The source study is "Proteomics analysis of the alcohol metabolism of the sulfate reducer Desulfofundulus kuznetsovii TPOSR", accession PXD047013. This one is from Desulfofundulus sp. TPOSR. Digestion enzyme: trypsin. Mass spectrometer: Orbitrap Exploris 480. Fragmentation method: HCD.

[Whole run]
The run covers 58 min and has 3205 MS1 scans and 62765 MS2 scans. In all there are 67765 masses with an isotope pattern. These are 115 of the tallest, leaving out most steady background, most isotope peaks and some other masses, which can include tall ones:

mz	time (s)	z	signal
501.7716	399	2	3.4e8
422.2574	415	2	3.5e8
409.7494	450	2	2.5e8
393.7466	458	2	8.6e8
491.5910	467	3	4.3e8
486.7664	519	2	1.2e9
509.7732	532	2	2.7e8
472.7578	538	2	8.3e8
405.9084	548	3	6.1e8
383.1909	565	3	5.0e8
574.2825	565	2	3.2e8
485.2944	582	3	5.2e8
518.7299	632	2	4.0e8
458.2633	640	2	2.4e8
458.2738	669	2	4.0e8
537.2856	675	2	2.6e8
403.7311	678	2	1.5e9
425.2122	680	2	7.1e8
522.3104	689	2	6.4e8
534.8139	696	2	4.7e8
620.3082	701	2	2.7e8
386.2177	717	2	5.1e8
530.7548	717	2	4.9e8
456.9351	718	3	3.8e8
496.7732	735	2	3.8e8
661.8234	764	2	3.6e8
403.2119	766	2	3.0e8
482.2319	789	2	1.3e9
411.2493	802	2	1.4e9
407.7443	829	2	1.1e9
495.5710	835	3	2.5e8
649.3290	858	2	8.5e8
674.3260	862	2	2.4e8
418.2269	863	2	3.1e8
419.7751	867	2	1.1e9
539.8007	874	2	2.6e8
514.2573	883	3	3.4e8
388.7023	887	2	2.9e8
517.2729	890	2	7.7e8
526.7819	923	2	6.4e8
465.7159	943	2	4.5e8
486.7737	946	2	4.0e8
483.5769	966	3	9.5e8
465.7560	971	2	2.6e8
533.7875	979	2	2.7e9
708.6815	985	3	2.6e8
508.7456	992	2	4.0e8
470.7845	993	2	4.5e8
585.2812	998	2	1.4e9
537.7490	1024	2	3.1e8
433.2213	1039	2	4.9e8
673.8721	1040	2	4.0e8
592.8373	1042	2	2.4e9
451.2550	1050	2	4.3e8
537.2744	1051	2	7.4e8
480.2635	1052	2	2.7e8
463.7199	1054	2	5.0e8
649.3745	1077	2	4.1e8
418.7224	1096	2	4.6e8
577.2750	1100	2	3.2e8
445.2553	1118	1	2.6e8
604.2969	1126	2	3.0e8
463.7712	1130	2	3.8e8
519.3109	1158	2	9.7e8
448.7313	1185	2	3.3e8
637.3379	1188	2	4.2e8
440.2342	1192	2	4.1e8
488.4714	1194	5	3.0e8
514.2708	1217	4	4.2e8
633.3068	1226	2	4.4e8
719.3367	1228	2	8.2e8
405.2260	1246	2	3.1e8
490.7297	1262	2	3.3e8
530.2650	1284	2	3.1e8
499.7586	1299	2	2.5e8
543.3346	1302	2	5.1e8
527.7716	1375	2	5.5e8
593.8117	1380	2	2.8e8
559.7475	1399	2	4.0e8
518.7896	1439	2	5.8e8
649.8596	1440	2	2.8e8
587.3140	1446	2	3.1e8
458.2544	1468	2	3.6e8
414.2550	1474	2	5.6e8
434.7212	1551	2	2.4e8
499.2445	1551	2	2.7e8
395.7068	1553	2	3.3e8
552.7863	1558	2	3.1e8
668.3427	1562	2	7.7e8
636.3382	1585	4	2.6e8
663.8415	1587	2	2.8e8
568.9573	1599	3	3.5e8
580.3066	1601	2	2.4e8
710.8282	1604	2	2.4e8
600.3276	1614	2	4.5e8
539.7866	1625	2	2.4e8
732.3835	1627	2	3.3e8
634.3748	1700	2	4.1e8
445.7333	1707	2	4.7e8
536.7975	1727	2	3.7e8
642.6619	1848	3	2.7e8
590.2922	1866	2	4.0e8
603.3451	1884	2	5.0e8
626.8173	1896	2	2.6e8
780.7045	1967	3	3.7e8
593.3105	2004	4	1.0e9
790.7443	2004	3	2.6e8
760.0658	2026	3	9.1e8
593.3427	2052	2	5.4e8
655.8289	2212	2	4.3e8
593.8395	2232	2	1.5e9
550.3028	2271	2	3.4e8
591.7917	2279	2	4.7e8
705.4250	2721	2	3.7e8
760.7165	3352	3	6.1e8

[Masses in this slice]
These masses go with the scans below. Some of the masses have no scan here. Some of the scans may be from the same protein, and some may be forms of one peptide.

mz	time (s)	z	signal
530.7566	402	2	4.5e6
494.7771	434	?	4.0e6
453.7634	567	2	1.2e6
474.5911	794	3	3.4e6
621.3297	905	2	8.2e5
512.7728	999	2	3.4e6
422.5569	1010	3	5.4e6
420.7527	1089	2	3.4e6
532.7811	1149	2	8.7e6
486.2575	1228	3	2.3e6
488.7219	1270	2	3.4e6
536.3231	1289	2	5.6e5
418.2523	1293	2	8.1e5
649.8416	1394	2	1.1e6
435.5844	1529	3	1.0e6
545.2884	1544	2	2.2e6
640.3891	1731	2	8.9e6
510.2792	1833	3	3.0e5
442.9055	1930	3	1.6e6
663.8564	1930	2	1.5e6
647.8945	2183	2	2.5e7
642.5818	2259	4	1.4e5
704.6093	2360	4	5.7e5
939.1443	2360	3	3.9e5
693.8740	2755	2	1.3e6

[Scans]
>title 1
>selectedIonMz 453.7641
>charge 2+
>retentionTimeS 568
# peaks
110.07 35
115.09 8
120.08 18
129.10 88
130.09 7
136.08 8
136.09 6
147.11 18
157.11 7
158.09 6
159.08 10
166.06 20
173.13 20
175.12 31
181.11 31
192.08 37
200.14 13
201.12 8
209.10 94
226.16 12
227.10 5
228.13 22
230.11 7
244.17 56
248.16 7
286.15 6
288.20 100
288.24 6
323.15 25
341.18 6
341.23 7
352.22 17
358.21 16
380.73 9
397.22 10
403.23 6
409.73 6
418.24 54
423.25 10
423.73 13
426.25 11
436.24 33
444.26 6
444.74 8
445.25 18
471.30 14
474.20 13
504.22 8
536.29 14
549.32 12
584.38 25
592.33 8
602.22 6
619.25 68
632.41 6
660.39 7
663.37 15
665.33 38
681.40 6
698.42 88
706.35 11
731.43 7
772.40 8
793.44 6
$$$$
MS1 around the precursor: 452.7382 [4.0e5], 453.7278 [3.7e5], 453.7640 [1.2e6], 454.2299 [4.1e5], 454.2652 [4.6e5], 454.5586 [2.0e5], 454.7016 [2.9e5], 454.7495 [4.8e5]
Match: AHNILNPK, 0.99
Protein: DNA-directed RNA polymerase subunit beta' (rpoC, A0A1M6LZ86, Desulfofundulus thermosubterraneus)
Fragment matches:
imm H	110.07
y_1-H2O	129.10
y_1-NH3	130.09
y_1	147.11
a_2	181.11
NI-CO internal	200.14
b_2	209.10
y_2-H2O	226.16
NI internal	228.13
y_2	244.17
b_3	323.15
y_3-NH3	341.18
y_3	358.21
y_7-NH3^2+	409.73
y_7^2+	418.24
parent-NH3^2+	445.25
y_4	471.30
b_5	549.32
y_5	584.38
b_6	663.37
y_6-NH3	681.40
y_6	698.42

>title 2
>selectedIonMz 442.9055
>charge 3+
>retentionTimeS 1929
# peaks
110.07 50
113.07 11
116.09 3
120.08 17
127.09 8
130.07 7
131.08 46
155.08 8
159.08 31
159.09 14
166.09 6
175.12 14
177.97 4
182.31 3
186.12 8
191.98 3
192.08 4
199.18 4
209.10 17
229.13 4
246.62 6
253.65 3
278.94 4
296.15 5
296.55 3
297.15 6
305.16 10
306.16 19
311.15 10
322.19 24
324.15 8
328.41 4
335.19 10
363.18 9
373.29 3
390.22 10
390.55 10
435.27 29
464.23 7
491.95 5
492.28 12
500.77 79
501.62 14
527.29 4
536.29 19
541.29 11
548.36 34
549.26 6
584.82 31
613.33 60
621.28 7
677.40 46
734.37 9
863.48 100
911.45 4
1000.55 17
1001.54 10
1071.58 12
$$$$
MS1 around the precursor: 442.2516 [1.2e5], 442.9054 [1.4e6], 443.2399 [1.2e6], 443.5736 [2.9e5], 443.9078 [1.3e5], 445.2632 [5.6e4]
Match: TGPAHWELIFR, 0.99
Protein: Predicted amidohydrolase (SAMN02745219_02345, A0A1M6IJ36, Desulfofundulus thermosubterraneus)
Fragment matches:
imm H	110.07
imm F	120.08
GP-CO internal	127.09
a_2	131.08
GP internal	155.08
b_2	159.08
imm W	159.09
y_1	175.12
AH internal	209.10
HW-CO internal	296.15
y_2-NH3	305.16
PAH internal	306.16
y_2	322.19
HW internal	324.15
GPAH internal	363.18
y_9^3+	390.22
y_9^3+ iso1	390.55
y_3	435.27
b_5	464.23
y_7^2+	500.77
y_8-H2O^2+	527.29
y_8^2+	536.29
y_4	548.36
y_9^2+	584.82
y_10^2+	613.33
PAHWE internal	621.28
y_5	677.40
PAHWEL internal	734.37
y_6	863.48
y_7	1000.55
y_8	1071.58

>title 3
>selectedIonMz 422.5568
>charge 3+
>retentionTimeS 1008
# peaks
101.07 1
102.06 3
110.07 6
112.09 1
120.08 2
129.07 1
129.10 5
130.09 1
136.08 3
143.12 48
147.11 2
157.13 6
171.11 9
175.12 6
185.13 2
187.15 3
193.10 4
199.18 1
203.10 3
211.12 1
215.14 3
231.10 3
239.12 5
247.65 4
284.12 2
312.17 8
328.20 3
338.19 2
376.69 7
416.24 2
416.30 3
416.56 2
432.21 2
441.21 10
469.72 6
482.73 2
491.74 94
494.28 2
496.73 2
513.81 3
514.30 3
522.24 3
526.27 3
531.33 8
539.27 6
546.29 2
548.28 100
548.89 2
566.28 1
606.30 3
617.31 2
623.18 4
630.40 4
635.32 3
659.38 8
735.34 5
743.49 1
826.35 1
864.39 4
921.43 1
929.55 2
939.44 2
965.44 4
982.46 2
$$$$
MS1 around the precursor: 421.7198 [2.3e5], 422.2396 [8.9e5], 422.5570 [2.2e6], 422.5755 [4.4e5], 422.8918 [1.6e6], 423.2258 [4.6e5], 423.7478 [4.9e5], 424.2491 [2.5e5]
Match: GLITEEERYR, 0.99
Protein: DNA-directed RNA polymerase subunit beta' (rpoC, A0A1M6LZ86, Desulfofundulus thermosubterraneus)
Fragment matches:
imm E	102.06
imm R-NH3	112.09
imm Y	136.08
a_2	143.12
b_2	171.11
y_1	175.12
IT-CO internal	187.15
TE-CO internal	203.10
IT internal	215.14
TE internal	231.10
y_3^2+	247.65
y_4^2+	312.17
y_2	338.19
y_5^2+	376.69
y_6-H2O^2+	432.21
y_6^2+	441.21
y_7-H2O^2+	482.73
y_7^2+	491.74
y_3	494.28
y_8-H2O^2+	539.27
y_8^2+	548.28
y_4-NH3	606.30
y_5-NH3	735.34
y_6-NH3	864.39
y_7-NH3	965.44
y_7	982.46
Further peaks fit a co-eluting peptide: HTPGELVDKLR, 3+, precursor 422.24. Ions: b_2 239.12, y_3 416.30, y_4 531.33, y_5 630.40, b_6 635.32

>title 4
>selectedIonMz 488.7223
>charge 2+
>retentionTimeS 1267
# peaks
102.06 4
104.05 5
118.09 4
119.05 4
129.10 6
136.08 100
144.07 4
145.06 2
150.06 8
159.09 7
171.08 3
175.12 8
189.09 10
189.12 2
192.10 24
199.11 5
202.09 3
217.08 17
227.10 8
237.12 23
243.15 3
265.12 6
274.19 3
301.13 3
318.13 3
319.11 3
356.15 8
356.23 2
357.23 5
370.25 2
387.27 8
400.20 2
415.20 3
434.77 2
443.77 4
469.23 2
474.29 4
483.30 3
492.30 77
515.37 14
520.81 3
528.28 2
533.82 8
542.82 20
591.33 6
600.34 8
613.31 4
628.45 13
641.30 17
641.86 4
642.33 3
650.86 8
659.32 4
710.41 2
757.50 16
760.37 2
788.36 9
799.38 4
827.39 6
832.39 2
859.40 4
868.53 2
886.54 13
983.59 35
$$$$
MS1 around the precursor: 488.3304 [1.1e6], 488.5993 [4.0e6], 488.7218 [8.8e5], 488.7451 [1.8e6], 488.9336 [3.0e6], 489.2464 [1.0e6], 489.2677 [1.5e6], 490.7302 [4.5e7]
Match: SGNRPEWM, 0.40; something else, 0.60
Protein: DNA-directed RNA polymerase subunit beta' (rpoC, A0A1M6LZ86, Desulfofundulus thermosubterraneus), if the peptide is right
Fragment matches:
imm E	102.06
imm M	104.05
b_2	145.06
y_1	150.06
imm W	159.09
y_2-H2O	318.13
b_4	415.20
a_6	613.31
b_6	641.30
a_7	799.38
b_7	827.39
y_6	832.39

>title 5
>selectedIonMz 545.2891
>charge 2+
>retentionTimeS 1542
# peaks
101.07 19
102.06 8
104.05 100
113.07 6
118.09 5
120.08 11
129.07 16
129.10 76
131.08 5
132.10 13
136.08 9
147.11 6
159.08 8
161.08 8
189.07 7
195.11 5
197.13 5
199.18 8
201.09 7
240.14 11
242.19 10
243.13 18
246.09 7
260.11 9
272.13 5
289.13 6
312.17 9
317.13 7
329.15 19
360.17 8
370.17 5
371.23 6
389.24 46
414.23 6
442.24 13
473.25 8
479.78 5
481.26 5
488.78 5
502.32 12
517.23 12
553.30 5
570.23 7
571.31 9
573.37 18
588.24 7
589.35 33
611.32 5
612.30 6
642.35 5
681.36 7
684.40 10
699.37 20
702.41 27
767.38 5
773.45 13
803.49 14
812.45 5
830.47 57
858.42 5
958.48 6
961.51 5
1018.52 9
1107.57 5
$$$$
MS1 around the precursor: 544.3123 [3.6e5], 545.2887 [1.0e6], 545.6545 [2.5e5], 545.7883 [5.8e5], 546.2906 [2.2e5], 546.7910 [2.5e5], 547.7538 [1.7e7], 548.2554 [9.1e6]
Match: AGMGAEAIKEL, 0.99
Protein: DNA-directed RNA polymerase subunit beta' (rpoC, A0A1M6LZ86, Desulfofundulus thermosubterraneus)
Fragment matches:
a_2	101.07
imm E	102.06
imm M	104.05
b_2	129.07
y_1	132.10
GM-CO internal	161.08
GM internal	189.07
AE internal	201.09
IK internal	242.19
y_2-H2O	243.13
GMG internal	246.09
b_3	260.11
AEA internal	272.13
a_4	289.13
b_4	317.13
GAEA internal	329.15
y_3-H2O	371.23
y_3	389.24
y_9^2+	481.26
y_4	502.32
b_7-H2O	570.23
y_5	573.37
b_7	588.24
y_6-H2O	684.40
y_6	702.41
y_7	773.45
y_8-H2O	812.45
y_8	830.47
b_10	958.48
y_9	961.51
y_10	1018.52

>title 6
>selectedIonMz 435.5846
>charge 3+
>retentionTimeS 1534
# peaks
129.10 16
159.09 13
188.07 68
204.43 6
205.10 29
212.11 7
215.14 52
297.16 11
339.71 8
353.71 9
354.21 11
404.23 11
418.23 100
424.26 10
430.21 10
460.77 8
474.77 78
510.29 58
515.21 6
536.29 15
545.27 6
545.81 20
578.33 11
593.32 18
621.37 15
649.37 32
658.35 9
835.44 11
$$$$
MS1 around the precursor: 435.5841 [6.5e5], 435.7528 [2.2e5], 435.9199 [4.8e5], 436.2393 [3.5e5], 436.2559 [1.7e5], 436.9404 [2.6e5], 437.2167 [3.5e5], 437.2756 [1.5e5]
Match: ERLGHIELAAPV, 0.99
Protein: DNA-directed RNA polymerase subunit beta' (rpoC, A0A1M6LZ86, Desulfofundulus thermosubterraneus)
Fragment matches:
y_2	215.14
b_5^2+	297.16
b_6^2+	353.71
b_7^2+	418.23
b_8^2+	474.77
b_9^2+	510.29
b_10^2+	545.81
b_5	593.32

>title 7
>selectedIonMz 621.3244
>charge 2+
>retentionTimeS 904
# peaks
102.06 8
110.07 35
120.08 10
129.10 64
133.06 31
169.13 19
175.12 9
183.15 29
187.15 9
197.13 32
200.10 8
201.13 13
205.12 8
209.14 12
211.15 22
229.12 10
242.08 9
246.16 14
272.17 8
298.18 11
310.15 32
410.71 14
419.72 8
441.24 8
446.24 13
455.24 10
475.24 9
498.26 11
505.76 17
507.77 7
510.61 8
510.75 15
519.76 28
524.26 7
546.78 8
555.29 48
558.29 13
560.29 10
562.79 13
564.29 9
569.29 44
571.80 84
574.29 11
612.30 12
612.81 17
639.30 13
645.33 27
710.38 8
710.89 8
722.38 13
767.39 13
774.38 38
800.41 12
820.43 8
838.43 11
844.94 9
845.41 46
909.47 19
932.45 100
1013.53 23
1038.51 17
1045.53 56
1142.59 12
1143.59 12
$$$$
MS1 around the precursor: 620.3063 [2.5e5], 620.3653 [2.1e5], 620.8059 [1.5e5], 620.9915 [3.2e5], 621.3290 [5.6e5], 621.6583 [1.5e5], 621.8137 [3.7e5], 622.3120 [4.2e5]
Match: VPLSAEAQAEAR, 0.90
Protein: DNA-directed RNA polymerase subunit beta' (rpoC, A0A1M6LZ86, Desulfofundulus thermosubterraneus)
Fragment matches:
imm E	102.06
a_2	169.13
y_1	175.12
b_2	197.13
y_2	246.16
PLS internal	298.18
y_4	446.24
PLSAE internal	498.26
y_11-H2O^2+	562.79
PLSAEA internal	569.29
y_11^2+	571.80
y_5	574.29
parent-NH3^2+	612.81
y_6	645.33
y_7	774.38
y_8	845.41
y_9	932.45
y_10	1045.53
y_11	1142.59
y_11 iso1	1143.59

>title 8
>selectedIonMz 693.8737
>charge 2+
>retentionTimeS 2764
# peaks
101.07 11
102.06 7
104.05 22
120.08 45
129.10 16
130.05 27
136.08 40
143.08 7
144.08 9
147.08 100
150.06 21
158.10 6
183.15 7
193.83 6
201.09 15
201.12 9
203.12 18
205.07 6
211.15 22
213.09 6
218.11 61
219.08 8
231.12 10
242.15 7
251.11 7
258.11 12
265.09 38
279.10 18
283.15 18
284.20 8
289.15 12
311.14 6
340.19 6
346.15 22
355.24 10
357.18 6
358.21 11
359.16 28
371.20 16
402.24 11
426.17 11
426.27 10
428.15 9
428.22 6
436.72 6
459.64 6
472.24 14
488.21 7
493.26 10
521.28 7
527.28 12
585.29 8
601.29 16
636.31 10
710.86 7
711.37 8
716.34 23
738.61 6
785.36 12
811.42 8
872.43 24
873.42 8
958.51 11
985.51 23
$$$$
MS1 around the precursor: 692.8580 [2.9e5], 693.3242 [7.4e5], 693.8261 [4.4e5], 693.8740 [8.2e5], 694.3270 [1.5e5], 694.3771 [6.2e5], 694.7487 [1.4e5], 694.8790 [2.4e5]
Match: MVDIGEAVGIIAAQ, 0.99
Protein: DNA-directed RNA polymerase subunit beta' (rpoC, A0A1M6LZ86, Desulfofundulus thermosubterraneus)
Fragment matches:
imm Q	101.07
imm E	102.06
imm M	104.05
y_1-NH3	130.05
y_1	147.08
y_2-NH3	201.09
a_2	203.12
y_2	218.11
b_2	231.12
GEA internal	258.11
GII internal	284.20
y_3	289.15
b_3	346.15
GIIA internal	355.24
GEAV internal	357.18
IGEA internal	371.20
y_4	402.24
b_7	716.34
b_9	872.43
b_10	985.51

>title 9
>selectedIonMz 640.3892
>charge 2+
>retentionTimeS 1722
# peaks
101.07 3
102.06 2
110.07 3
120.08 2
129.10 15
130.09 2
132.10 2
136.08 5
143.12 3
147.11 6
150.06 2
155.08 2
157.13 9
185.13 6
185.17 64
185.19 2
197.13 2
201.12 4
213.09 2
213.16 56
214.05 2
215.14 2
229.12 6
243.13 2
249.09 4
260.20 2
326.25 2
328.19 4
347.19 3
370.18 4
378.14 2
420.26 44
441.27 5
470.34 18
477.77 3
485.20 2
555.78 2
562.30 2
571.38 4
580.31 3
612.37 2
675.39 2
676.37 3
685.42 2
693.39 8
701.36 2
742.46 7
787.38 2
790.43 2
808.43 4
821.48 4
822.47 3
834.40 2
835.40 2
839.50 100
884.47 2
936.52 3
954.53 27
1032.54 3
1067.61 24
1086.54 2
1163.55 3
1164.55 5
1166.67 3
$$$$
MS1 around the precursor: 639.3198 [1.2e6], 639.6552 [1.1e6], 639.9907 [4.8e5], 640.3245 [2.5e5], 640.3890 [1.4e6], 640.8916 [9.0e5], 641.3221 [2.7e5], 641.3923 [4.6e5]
Match: IVIDPGNTPLIK, 0.99
Protein: DNA-directed RNA polymerase subunit beta' (rpoC, A0A1M6LZ86, Desulfofundulus thermosubterraneus)
Fragment matches:
y_1-H2O	129.10
y_1-NH3	130.09
y_1	147.11
PG internal	155.08
a_2	185.17
ID-CO internal	201.12
DP internal	213.09
b_2	213.16
ID internal	229.12
y_2	260.20
b_3	326.25
VID internal	328.19
PGNT internal	370.18
y_8^2+	420.26
b_4	441.27
y_4	470.34
y_9^2+	477.77
y_5	571.38
y_8-H2O	821.48
y_8-NH3	822.47
y_8	839.50
y_9-H2O	936.52
y_9	954.53
y_10	1067.61
y_11	1166.67

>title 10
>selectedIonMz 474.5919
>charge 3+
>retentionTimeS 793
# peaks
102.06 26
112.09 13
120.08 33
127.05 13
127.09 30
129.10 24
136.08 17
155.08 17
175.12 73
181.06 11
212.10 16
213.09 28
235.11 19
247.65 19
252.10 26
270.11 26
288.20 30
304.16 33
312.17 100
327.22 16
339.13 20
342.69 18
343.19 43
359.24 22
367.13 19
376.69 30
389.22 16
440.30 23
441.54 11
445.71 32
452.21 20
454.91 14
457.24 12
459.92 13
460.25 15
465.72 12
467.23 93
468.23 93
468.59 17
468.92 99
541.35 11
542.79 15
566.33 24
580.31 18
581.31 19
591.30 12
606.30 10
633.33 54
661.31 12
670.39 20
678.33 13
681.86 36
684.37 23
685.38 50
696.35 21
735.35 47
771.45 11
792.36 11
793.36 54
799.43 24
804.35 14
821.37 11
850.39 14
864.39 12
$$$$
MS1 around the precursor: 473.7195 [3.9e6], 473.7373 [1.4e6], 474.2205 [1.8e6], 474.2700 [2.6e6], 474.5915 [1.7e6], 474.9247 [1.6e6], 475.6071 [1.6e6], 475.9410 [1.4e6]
Compared with scan 3, the neutral mass is about 156.11 Da heavier. Recurring here: scan 3's y_1, y_3^2+, y_4^2+ and y_5^2+. Moved by the same mass: scan 3's b_2 to 327.22 (b_3 here).
Match: RGLITEEERYR, 0.99
Protein: DNA-directed RNA polymerase subunit beta' (rpoC, A0A1M6LZ86, Desulfofundulus thermosubterraneus)
Fragment matches:
imm E	102.06
imm R-NH3	112.09
imm Y	136.08
y_1	175.12
y_3^2+	247.65
y_4^2+	312.17
b_3	327.22
y_5^2+	376.69
b_4	440.30
parent-H2O^3+	468.59
parent-NH3^3+	468.92
b_5	541.35
b_9^2+	542.79
y_4-NH3	606.30
y_10^2+	633.33
b_6	670.39
y_5-NH3	735.35
a_7	771.45
b_7	799.43
y_6-NH3	864.39

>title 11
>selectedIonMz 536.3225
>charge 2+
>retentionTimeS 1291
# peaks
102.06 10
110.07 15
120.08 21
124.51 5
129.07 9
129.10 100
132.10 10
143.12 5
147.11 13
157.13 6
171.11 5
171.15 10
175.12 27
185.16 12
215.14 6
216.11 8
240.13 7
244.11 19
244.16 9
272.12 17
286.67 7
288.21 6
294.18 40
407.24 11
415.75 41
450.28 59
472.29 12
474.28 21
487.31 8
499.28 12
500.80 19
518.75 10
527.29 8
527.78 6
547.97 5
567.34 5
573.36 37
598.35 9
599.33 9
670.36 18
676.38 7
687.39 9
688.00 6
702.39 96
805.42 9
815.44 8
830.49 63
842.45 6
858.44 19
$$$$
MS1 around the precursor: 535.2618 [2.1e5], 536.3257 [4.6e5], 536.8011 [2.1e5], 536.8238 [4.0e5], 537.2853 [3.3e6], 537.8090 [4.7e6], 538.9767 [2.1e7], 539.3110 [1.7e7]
Match: AGIKEVWIR, 0.99
Protein: DNA-directed RNA polymerase subunit beta' (rpoC, A0A1M6LZ86, Desulfofundulus thermosubterraneus)
Fragment matches:
imm E	102.06
b_2	129.07
GI-CO internal	143.12
GI internal	171.11
y_1	175.12
y_2	288.21
y_6-NH3^2+	407.24
y_6^2+	415.75
y_7^2+	472.29
y_3	474.28
b_5	499.28
y_8^2+	500.80
y_4	573.36
b_6	598.35
y_5	702.39
y_6	830.49

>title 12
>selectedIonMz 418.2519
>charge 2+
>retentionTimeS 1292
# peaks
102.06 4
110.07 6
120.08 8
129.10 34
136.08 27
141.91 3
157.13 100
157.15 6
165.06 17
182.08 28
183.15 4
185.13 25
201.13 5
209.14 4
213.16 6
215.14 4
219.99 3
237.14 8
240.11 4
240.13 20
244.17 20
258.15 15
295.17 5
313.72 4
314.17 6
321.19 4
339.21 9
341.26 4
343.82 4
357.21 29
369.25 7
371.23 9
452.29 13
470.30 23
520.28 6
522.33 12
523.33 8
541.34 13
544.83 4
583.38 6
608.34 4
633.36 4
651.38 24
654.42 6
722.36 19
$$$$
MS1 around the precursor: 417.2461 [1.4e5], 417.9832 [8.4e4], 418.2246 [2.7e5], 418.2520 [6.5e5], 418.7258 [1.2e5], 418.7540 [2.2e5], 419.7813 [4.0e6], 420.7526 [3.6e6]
Match: ALEKVLY, 0.85; something else, 0.15
Protein: DNA-directed RNA polymerase subunit beta' (rpoC, A0A1M6LZ86, Desulfofundulus thermosubterraneus)
Fragment matches:
imm E	102.06
imm Y	136.08
a_2	157.13
y_1	182.08
b_2	185.13
VL internal	213.16
EK-H2O internal	240.13
EK internal	258.15
y_2	295.17
b_3	314.17
EKV-H2O internal	339.21
EKV internal	357.21
LEK internal	371.23
LEKV internal	470.30
y_4	522.33
b_5-H2O	523.33
b_5	541.34
y_5-H2O	633.36
y_5	651.38
b_6	654.42

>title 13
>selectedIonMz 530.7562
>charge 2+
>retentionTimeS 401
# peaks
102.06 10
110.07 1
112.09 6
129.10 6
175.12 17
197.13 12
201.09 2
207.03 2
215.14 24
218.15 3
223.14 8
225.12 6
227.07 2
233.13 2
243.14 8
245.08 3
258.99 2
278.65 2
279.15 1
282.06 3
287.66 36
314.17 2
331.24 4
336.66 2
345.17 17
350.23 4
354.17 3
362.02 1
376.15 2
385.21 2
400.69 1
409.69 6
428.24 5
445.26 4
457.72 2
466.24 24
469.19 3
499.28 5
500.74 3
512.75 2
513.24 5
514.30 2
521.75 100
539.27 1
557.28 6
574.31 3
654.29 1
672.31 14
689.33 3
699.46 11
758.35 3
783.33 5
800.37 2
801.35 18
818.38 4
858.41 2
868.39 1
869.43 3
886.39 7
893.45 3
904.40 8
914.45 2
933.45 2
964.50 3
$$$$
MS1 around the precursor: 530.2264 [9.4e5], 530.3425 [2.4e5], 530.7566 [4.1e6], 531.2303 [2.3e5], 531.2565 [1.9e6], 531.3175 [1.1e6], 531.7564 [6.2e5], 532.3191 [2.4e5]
Match: ELEDENRR, 0.99
Protein: DNA-directed RNA polymerase subunit beta' (rpoC, A0A1M6LZ86, Desulfofundulus thermosubterraneus)
Fragment matches:
a_1	102.06
imm R-NH3	112.09
y_1	175.12
a_2	215.14
b_2-H2O	225.12
ED-H2O internal	227.07
b_2	243.14
ED internal	245.08
y_4-H2O^2+	278.65
y_4-NH3^2+	279.15
y_4^2+	287.66
y_5-NH3^2+	336.66
y_5^2+	345.17
b_3-H2O	354.17
y_6-H2O^2+	400.69
y_6^2+	409.69
y_3-NH3	428.24
y_3	445.26
y_7-NH3^2+	457.72
y_7^2+	466.24
b_4-H2O	469.19
parent-H2O^2+	521.75
y_4-NH3	557.28
y_4	574.31
y_5-NH3	672.31
y_5	689.33
y_6-H2O	800.37
y_6-NH3	801.35
y_6	818.38
b_7	886.39

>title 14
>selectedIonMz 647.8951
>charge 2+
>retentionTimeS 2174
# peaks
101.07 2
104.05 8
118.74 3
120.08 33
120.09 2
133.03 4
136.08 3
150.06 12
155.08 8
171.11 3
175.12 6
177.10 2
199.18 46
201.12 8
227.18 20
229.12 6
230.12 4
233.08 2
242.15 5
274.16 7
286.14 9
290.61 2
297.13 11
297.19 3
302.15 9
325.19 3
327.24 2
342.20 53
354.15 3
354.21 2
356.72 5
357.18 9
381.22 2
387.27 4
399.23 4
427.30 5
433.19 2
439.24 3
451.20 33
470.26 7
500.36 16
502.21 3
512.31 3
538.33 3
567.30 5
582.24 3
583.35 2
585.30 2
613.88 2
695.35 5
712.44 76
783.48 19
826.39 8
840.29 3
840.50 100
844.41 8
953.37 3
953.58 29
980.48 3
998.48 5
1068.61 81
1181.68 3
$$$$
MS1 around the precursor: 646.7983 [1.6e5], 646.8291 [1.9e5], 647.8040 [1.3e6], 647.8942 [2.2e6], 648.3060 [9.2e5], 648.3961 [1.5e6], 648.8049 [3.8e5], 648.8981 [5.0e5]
Match: LLDLGAPDIIVR, 0.99
Protein: DNA-directed RNA polymerase subunit beta' (rpoC, A0A1M6LZ86, Desulfofundulus thermosubterraneus)
Fragment matches:
LG internal	171.11
y_1	175.12
a_2	199.18
LD-CO internal	201.12
b_2	227.18
LD internal	229.12
LGA internal	242.15
DLG internal	286.14
b_3	342.20
y_6^2+	356.72
DLGA internal	357.18
y_3	387.27
LDLG internal	399.23
y_4	500.36
b_5	512.31
PDIIV internal	538.33
b_6	583.35
y_6	712.44
y_7	783.48
y_8	840.50
y_9	953.58
y_10	1068.61

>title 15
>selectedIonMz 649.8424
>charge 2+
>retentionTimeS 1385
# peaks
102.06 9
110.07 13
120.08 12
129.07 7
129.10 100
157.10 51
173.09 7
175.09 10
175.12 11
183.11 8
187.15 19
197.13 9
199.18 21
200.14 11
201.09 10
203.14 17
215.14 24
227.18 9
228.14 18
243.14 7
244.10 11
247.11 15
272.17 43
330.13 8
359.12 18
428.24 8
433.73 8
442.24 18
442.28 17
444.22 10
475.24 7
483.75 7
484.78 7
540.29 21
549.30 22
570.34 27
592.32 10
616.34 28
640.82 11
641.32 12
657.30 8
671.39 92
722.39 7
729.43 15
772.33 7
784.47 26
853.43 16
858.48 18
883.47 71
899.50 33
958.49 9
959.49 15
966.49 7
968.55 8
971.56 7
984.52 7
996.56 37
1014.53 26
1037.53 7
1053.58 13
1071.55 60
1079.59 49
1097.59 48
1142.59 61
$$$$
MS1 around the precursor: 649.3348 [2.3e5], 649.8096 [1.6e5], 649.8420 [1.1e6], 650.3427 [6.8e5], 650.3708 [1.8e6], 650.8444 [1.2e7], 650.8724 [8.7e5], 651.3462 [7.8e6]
Match: GVAGDDITQGLPR, 0.99
Protein: DNA-directed RNA polymerase subunit beta' (rpoC, A0A1M6LZ86, Desulfofundulus thermosubterraneus)
Fragment matches:
AG internal	129.07
a_2	129.10
b_2	157.10
y_1	175.12
IT-CO internal	187.15
IT-H2O internal	197.13
a_3	200.14
IT internal	215.14
b_3	228.14
AGD internal	244.10
y_2	272.17
AGDD internal	359.12
y_4	442.28
y_5	570.34
parent-NH3^2+	641.32
y_6	671.39
y_7	784.47
y_8	899.50
y_9	1014.53
y_10	1071.55
y_11	1142.59

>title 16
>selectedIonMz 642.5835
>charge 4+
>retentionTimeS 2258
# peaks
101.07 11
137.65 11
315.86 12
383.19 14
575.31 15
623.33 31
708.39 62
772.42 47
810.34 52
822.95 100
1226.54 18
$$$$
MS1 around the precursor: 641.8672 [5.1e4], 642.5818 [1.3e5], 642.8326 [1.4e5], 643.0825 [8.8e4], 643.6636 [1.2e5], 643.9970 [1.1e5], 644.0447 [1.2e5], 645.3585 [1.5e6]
Match: HTGGVAGDDITQGLPRVEELFEAR, 0.60; something else, 0.40
Protein: DNA-directed RNA polymerase subunit beta' (rpoC, A0A1M6LZ86, Desulfofundulus thermosubterraneus), if the peptide is right
Fragment matches:
imm Q	101.07
y_10^2+	623.33
y_12^2+	708.39
y_13^2+	772.42
b_9	810.34
y_14^2+	822.95

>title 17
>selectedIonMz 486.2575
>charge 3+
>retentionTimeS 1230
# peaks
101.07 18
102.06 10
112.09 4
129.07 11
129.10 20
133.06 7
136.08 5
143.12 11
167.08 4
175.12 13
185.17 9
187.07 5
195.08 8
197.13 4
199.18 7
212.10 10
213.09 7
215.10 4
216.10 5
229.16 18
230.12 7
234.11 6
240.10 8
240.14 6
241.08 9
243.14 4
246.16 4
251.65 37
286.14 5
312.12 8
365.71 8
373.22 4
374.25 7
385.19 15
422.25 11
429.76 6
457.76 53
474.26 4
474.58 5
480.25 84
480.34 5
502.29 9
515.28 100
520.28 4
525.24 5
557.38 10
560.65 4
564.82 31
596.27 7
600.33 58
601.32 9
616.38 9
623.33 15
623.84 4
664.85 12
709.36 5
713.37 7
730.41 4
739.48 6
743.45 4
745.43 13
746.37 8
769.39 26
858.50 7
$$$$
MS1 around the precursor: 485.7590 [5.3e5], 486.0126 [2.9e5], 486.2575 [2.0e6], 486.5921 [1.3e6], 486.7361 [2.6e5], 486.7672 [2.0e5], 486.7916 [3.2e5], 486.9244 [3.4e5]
Match: QEAVDALIDNGRR, 0.99
Protein: DNA-directed RNA polymerase subunit beta' (rpoC, A0A1M6LZ86, Desulfofundulus thermosubterraneus)
Fragment matches:
a_1	101.07
imm E	102.06
imm R-NH3	112.09
y_1	175.12
DA internal	187.07
VD internal	215.10
a_2	230.12
b_2-H2O	240.10
b_2-NH3	241.08
y_4-NH3^2+	243.14
y_4^2+	251.65
AVD internal	286.14
b_3-NH3	312.12
y_6^2+	365.71
y_7^2+	422.25
y_8^2+	457.76
parent-H2O^3+	480.25
y_4	502.29
y_9^2+	515.28
b_5-H2O	525.24
y_10^2+	564.82
b_6-H2O	596.27
y_11^2+	600.33
y_12^2+	664.85
b_7-H2O	709.36
y_6-NH3	713.37
y_6	730.41

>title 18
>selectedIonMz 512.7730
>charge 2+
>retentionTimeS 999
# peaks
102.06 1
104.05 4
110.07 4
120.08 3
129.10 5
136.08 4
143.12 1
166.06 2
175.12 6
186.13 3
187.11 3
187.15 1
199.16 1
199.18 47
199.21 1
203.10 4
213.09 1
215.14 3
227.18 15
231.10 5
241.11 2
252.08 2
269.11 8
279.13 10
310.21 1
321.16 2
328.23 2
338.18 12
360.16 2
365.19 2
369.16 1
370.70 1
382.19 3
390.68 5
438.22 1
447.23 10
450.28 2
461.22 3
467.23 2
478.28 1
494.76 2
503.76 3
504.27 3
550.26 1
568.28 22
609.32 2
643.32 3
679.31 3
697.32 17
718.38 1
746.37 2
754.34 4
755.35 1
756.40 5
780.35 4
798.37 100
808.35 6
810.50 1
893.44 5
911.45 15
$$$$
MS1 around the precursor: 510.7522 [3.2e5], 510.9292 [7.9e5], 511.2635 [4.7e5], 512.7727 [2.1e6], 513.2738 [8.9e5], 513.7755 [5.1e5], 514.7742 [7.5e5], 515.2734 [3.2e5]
Match: LLTETEYR, 0.99
Protein: DNA-directed RNA polymerase subunit beta' (rpoC, A0A1M6LZ86, Desulfofundulus thermosubterraneus)
Fragment matches:
imm E	102.06
imm Y	136.08
y_1	175.12
LT-CO internal	187.15
a_2	199.18
TE-CO internal	203.10
TE-H2O internal	213.09
LT internal	215.14
b_2	227.18
TE internal	231.10
b_3-H2O	310.21
y_2-NH3	321.16
b_3	328.23
y_2	338.18
y_6-H2O^2+	390.68
y_7-H2O^2+	447.23
y_3	467.23
parent-H2O^2+	503.76
y_4-H2O	550.26
y_4	568.28
y_5-H2O	679.31
y_5	697.32
y_6-H2O	780.35
y_6	798.37
y_7-H2O	893.44
y_7	911.45

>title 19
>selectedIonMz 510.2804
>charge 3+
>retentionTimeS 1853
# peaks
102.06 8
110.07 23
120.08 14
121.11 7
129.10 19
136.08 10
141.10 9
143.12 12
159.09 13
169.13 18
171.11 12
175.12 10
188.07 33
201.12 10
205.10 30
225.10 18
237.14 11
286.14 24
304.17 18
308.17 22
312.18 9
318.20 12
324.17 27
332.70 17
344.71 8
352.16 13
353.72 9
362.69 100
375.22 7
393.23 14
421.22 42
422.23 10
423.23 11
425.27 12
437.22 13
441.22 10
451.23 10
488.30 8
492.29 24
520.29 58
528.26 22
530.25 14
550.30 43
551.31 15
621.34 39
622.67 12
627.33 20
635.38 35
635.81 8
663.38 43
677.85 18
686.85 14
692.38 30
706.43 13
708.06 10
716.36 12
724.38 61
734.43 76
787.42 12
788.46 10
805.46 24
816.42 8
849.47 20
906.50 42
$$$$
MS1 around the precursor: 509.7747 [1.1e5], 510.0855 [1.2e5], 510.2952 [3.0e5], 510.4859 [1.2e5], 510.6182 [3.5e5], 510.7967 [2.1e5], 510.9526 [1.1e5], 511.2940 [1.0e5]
Match: LGHIELAAPVSHVW, 0.90
Protein: DNA-directed RNA polymerase subunit beta' (rpoC, A0A1M6LZ86, Desulfofundulus thermosubterraneus)
Fragment matches:
imm E	102.06
imm H	110.07
a_2	143.12
imm W	159.09
b_2	171.11
y_1	205.10
SH internal	225.10
HV internal	237.14
y_2	304.17
b_3	308.17
VSH internal	324.17
y_6^2+	362.69
PVSH internal	421.22
VSHV internal	423.23
GHIE internal	437.22
y_3	441.22
b_10-H2O^2+	492.29
PVSHV internal	520.29
y_4	528.26
b_5	550.30
y_5	627.33
b_6	663.38
a_7	706.43
y_6	724.38
b_7	734.43
b_8	805.46

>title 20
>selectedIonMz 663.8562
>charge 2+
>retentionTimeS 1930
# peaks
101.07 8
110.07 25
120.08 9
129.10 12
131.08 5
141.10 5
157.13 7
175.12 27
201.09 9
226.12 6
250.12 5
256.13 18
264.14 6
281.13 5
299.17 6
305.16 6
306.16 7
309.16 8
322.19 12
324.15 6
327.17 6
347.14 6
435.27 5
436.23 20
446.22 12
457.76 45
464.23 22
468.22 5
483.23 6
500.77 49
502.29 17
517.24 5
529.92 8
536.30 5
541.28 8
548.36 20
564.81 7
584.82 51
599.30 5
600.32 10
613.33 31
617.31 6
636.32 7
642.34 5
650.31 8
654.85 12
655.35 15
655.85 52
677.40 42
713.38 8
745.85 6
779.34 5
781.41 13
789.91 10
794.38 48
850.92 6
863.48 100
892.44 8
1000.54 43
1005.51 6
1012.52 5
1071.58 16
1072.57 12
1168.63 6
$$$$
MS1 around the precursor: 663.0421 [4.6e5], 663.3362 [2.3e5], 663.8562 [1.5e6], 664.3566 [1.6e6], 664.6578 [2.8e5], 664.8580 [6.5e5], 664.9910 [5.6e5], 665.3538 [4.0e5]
The same neutral mass as scan 2, at another charge and at about the same time. The peaks in common include scan 2's y_5, y_6, y_7, y_7^2+, y_8, y_8^2+, y_9^2+ and y_10^2+.
Match: TGPAHWELIFR, 0.99
Protein: Predicted amidohydrolase (SAMN02745219_02345, A0A1M6IJ36, Desulfofundulus thermosubterraneus)
Fragment matches:
imm H	110.07
imm F	120.08
a_2	131.08
y_1	175.12
GPA internal	226.12
b_3	256.13
a_4	299.17
y_2-NH3	305.16
PAH internal	306.16
b_4-H2O	309.16
y_2	322.19
HW internal	324.15
b_4	327.17
y_3	435.27
a_5	436.23
b_5-H2O	446.22
b_5	464.23
y_7^2+	500.77
y_8^2+	536.30
y_4	548.36
y_9^2+	584.82
y_10^2+	613.33
b_6	650.31
parent-H2O^2+	654.85
parent-H2O^2+ iso1	655.35
y_5	677.40
y_6	863.48
b_8	892.44
y_7	1000.54
b_9	1005.51
y_8	1071.58
y_9	1168.63

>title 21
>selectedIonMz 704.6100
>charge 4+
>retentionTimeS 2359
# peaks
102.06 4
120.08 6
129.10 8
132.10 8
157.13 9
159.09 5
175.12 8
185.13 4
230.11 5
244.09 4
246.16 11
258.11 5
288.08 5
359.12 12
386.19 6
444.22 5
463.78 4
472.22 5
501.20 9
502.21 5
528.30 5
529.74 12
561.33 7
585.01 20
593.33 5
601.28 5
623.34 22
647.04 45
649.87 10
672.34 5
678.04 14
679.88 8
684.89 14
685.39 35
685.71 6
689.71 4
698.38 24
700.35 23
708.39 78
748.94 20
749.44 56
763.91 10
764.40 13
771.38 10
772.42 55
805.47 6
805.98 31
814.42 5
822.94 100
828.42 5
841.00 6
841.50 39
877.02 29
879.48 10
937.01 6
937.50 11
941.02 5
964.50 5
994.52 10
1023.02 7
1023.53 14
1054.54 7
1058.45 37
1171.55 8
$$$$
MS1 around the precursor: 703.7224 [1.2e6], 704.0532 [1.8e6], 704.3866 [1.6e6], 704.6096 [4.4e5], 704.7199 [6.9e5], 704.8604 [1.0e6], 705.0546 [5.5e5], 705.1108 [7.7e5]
Match: TFHTGGVAGDDITQGLPRVEELFEAR, 0.99
Protein: DNA-directed RNA polymerase subunit beta' (rpoC, A0A1M6LZ86, Desulfofundulus thermosubterraneus)
Fragment matches:
imm E	102.06
imm F	120.08
y_1	175.12
TQ internal	230.11
AGD internal	244.09
y_2	246.16
GDD internal	288.08
AGDD internal	359.12
b_8^2+	386.19
b_10^2+	472.22
b_11^2+	529.74
b_6	601.28
y_10^2+	623.34
y_11^2+	679.88
b_7	700.35
y_12^2+	708.39
y_13-NH3^2+	763.91
y_6	764.40
b_8	771.38
y_13^2+	772.42
b_23^3+	814.42
y_14^2+	822.94
y_15^2+	879.48
y_16^2+	937.01
y_17^2+	994.52
y_18^2+	1023.02
y_18^2+ iso1	1023.53
b_11	1058.45
b_12	1171.55

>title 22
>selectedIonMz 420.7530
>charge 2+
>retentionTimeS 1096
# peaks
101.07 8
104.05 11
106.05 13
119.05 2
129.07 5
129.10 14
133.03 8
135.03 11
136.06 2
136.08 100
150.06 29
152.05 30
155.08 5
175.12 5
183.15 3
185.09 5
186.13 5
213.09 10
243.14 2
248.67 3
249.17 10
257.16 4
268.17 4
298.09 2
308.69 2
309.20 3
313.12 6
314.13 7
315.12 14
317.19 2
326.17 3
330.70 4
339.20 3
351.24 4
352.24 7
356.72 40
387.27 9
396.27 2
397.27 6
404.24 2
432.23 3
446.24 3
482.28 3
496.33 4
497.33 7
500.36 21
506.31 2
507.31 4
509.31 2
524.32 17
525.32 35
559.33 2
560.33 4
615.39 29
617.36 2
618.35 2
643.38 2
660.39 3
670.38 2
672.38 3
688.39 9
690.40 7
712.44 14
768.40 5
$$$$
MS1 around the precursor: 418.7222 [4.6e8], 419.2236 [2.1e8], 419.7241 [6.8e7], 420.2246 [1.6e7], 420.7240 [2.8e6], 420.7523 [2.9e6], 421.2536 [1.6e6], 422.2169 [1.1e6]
Compared with scan 14, the neutral mass is about 454.28 Da lighter. The peaks in common include scan 14's y_1, y_3, y_4, y_6 and y_6^2+. Moved by the same mass: that scan's b_6 to 129.07 (b_2 here).
Match: GAPDIIVR, 0.98
Protein: DNA-directed RNA polymerase subunit beta' (rpoC, A0A1M6LZ86, Desulfofundulus thermosubterraneus)
Fragment matches:
a_2	101.07
b_2	129.07
y_1	175.12
y_2-NH3	257.16
PDI internal	326.17
y_6^2+	356.72
y_3	387.27
y_4	500.36
y_5	615.39
y_6	712.44

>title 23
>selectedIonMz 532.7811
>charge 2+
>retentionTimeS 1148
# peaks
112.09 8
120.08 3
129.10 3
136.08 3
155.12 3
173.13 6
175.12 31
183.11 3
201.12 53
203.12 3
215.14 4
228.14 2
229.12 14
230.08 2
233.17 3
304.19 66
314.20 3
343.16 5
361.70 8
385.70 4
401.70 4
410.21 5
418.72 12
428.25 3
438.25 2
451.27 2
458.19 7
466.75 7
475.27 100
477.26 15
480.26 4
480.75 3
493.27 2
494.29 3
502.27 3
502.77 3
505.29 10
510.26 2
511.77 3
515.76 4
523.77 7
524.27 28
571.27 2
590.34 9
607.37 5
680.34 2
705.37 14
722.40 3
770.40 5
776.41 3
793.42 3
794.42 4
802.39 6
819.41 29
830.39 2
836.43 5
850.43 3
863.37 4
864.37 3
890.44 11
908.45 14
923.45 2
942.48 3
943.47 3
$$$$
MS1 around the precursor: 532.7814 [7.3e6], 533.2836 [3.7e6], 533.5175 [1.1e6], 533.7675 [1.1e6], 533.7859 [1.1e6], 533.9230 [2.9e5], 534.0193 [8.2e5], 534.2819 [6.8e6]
Match: DLNDLYRR, 0.99
Protein: DNA-directed RNA polymerase subunit beta' (rpoC, A0A1M6LZ86, Desulfofundulus thermosubterraneus)
Fragment matches:
imm R-NH3	112.09
imm Y	136.08
y_1	175.12
a_2	201.12
LN internal	228.14
b_2	229.12
ND internal	230.08
y_4^2+	304.19
y_2-NH3	314.20
b_3	343.16
y_5^2+	361.70
y_6-NH3^2+	410.21
y_6^2+	418.72
b_4	458.19
y_7-NH3^2+	466.75
y_7^2+	475.27
y_3-NH3	477.26
y_3	494.29
parent-H2O^2+	523.77
parent-NH3^2+	524.27
b_5	571.27
y_4-NH3	590.34
y_4	607.37
y_5-NH3	705.37
y_5	722.40
y_6-NH3	819.41
y_6	836.43
b_7	890.44

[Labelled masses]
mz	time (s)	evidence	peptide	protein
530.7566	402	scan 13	ELEDENRR	rpoC
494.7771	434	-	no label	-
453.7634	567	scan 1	AHNILNPK	rpoC
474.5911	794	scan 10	RGLITEEERYR	rpoC
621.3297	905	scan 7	VPLSAEAQAEAR	rpoC
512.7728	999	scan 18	LLTETEYR	rpoC
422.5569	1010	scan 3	GLITEEERYR	rpoC
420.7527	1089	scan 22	GAPDIIVR	rpoC
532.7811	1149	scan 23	DLNDLYRR	rpoC
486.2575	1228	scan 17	QEAVDALIDNGRR	rpoC
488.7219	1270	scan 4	SGNRPEWM (only a guess)	rpoC, if the peptide is right
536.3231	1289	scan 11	AGIKEVWIR	rpoC
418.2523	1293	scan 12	ALEKVLY	rpoC
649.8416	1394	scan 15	GVAGDDITQGLPR	rpoC
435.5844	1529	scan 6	ERLGHIELAAPV	rpoC
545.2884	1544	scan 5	AGMGAEAIKEL	rpoC
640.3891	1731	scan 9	IVIDPGNTPLIK	rpoC
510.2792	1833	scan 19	LGHIELAAPVSHVW	rpoC
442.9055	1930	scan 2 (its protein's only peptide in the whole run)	TGPAHWELIFR	Predicted amidohydrolase (A0A1M6IJ36) (rests on one peptide)
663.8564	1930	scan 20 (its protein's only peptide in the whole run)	TGPAHWELIFR	Predicted amidohydrolase (A0A1M6IJ36) (rests on one peptide)
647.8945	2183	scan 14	LLDLGAPDIIVR	rpoC
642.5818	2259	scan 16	HTGGVAGDDITQGLPRVEELFEAR (uncertain)	rpoC, if the peptide is right
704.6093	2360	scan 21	TFHTGGVAGDDITQGLPRVEELFEAR	rpoC
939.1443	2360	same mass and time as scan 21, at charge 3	TFHTGGVAGDDITQGLPRVEELFEAR	rpoC
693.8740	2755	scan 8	MVDIGEAVGIIAAQ	rpoC

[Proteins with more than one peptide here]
- Scans 1, 3, 5, 6, 7, 8, 9, 10, 11, 12, 13, 14, 15, 17, 18, 19, 21, 22 and 23: 19 peptides of DNA-directed RNA polymerase subunit beta' (rpoC, A0A1M6LZ86, Desulfofundulus thermosubterraneus). These scans cover residues 90-105, 124-130, 135-146, 149-156, 168-178, 253-260, 271-282, 289-301, 459-470, 476-483, 645-655, 835-843, 868-881, 894-919 and 1053-1060 of its 1169 residues. Scans 4 and 16 may belong here too.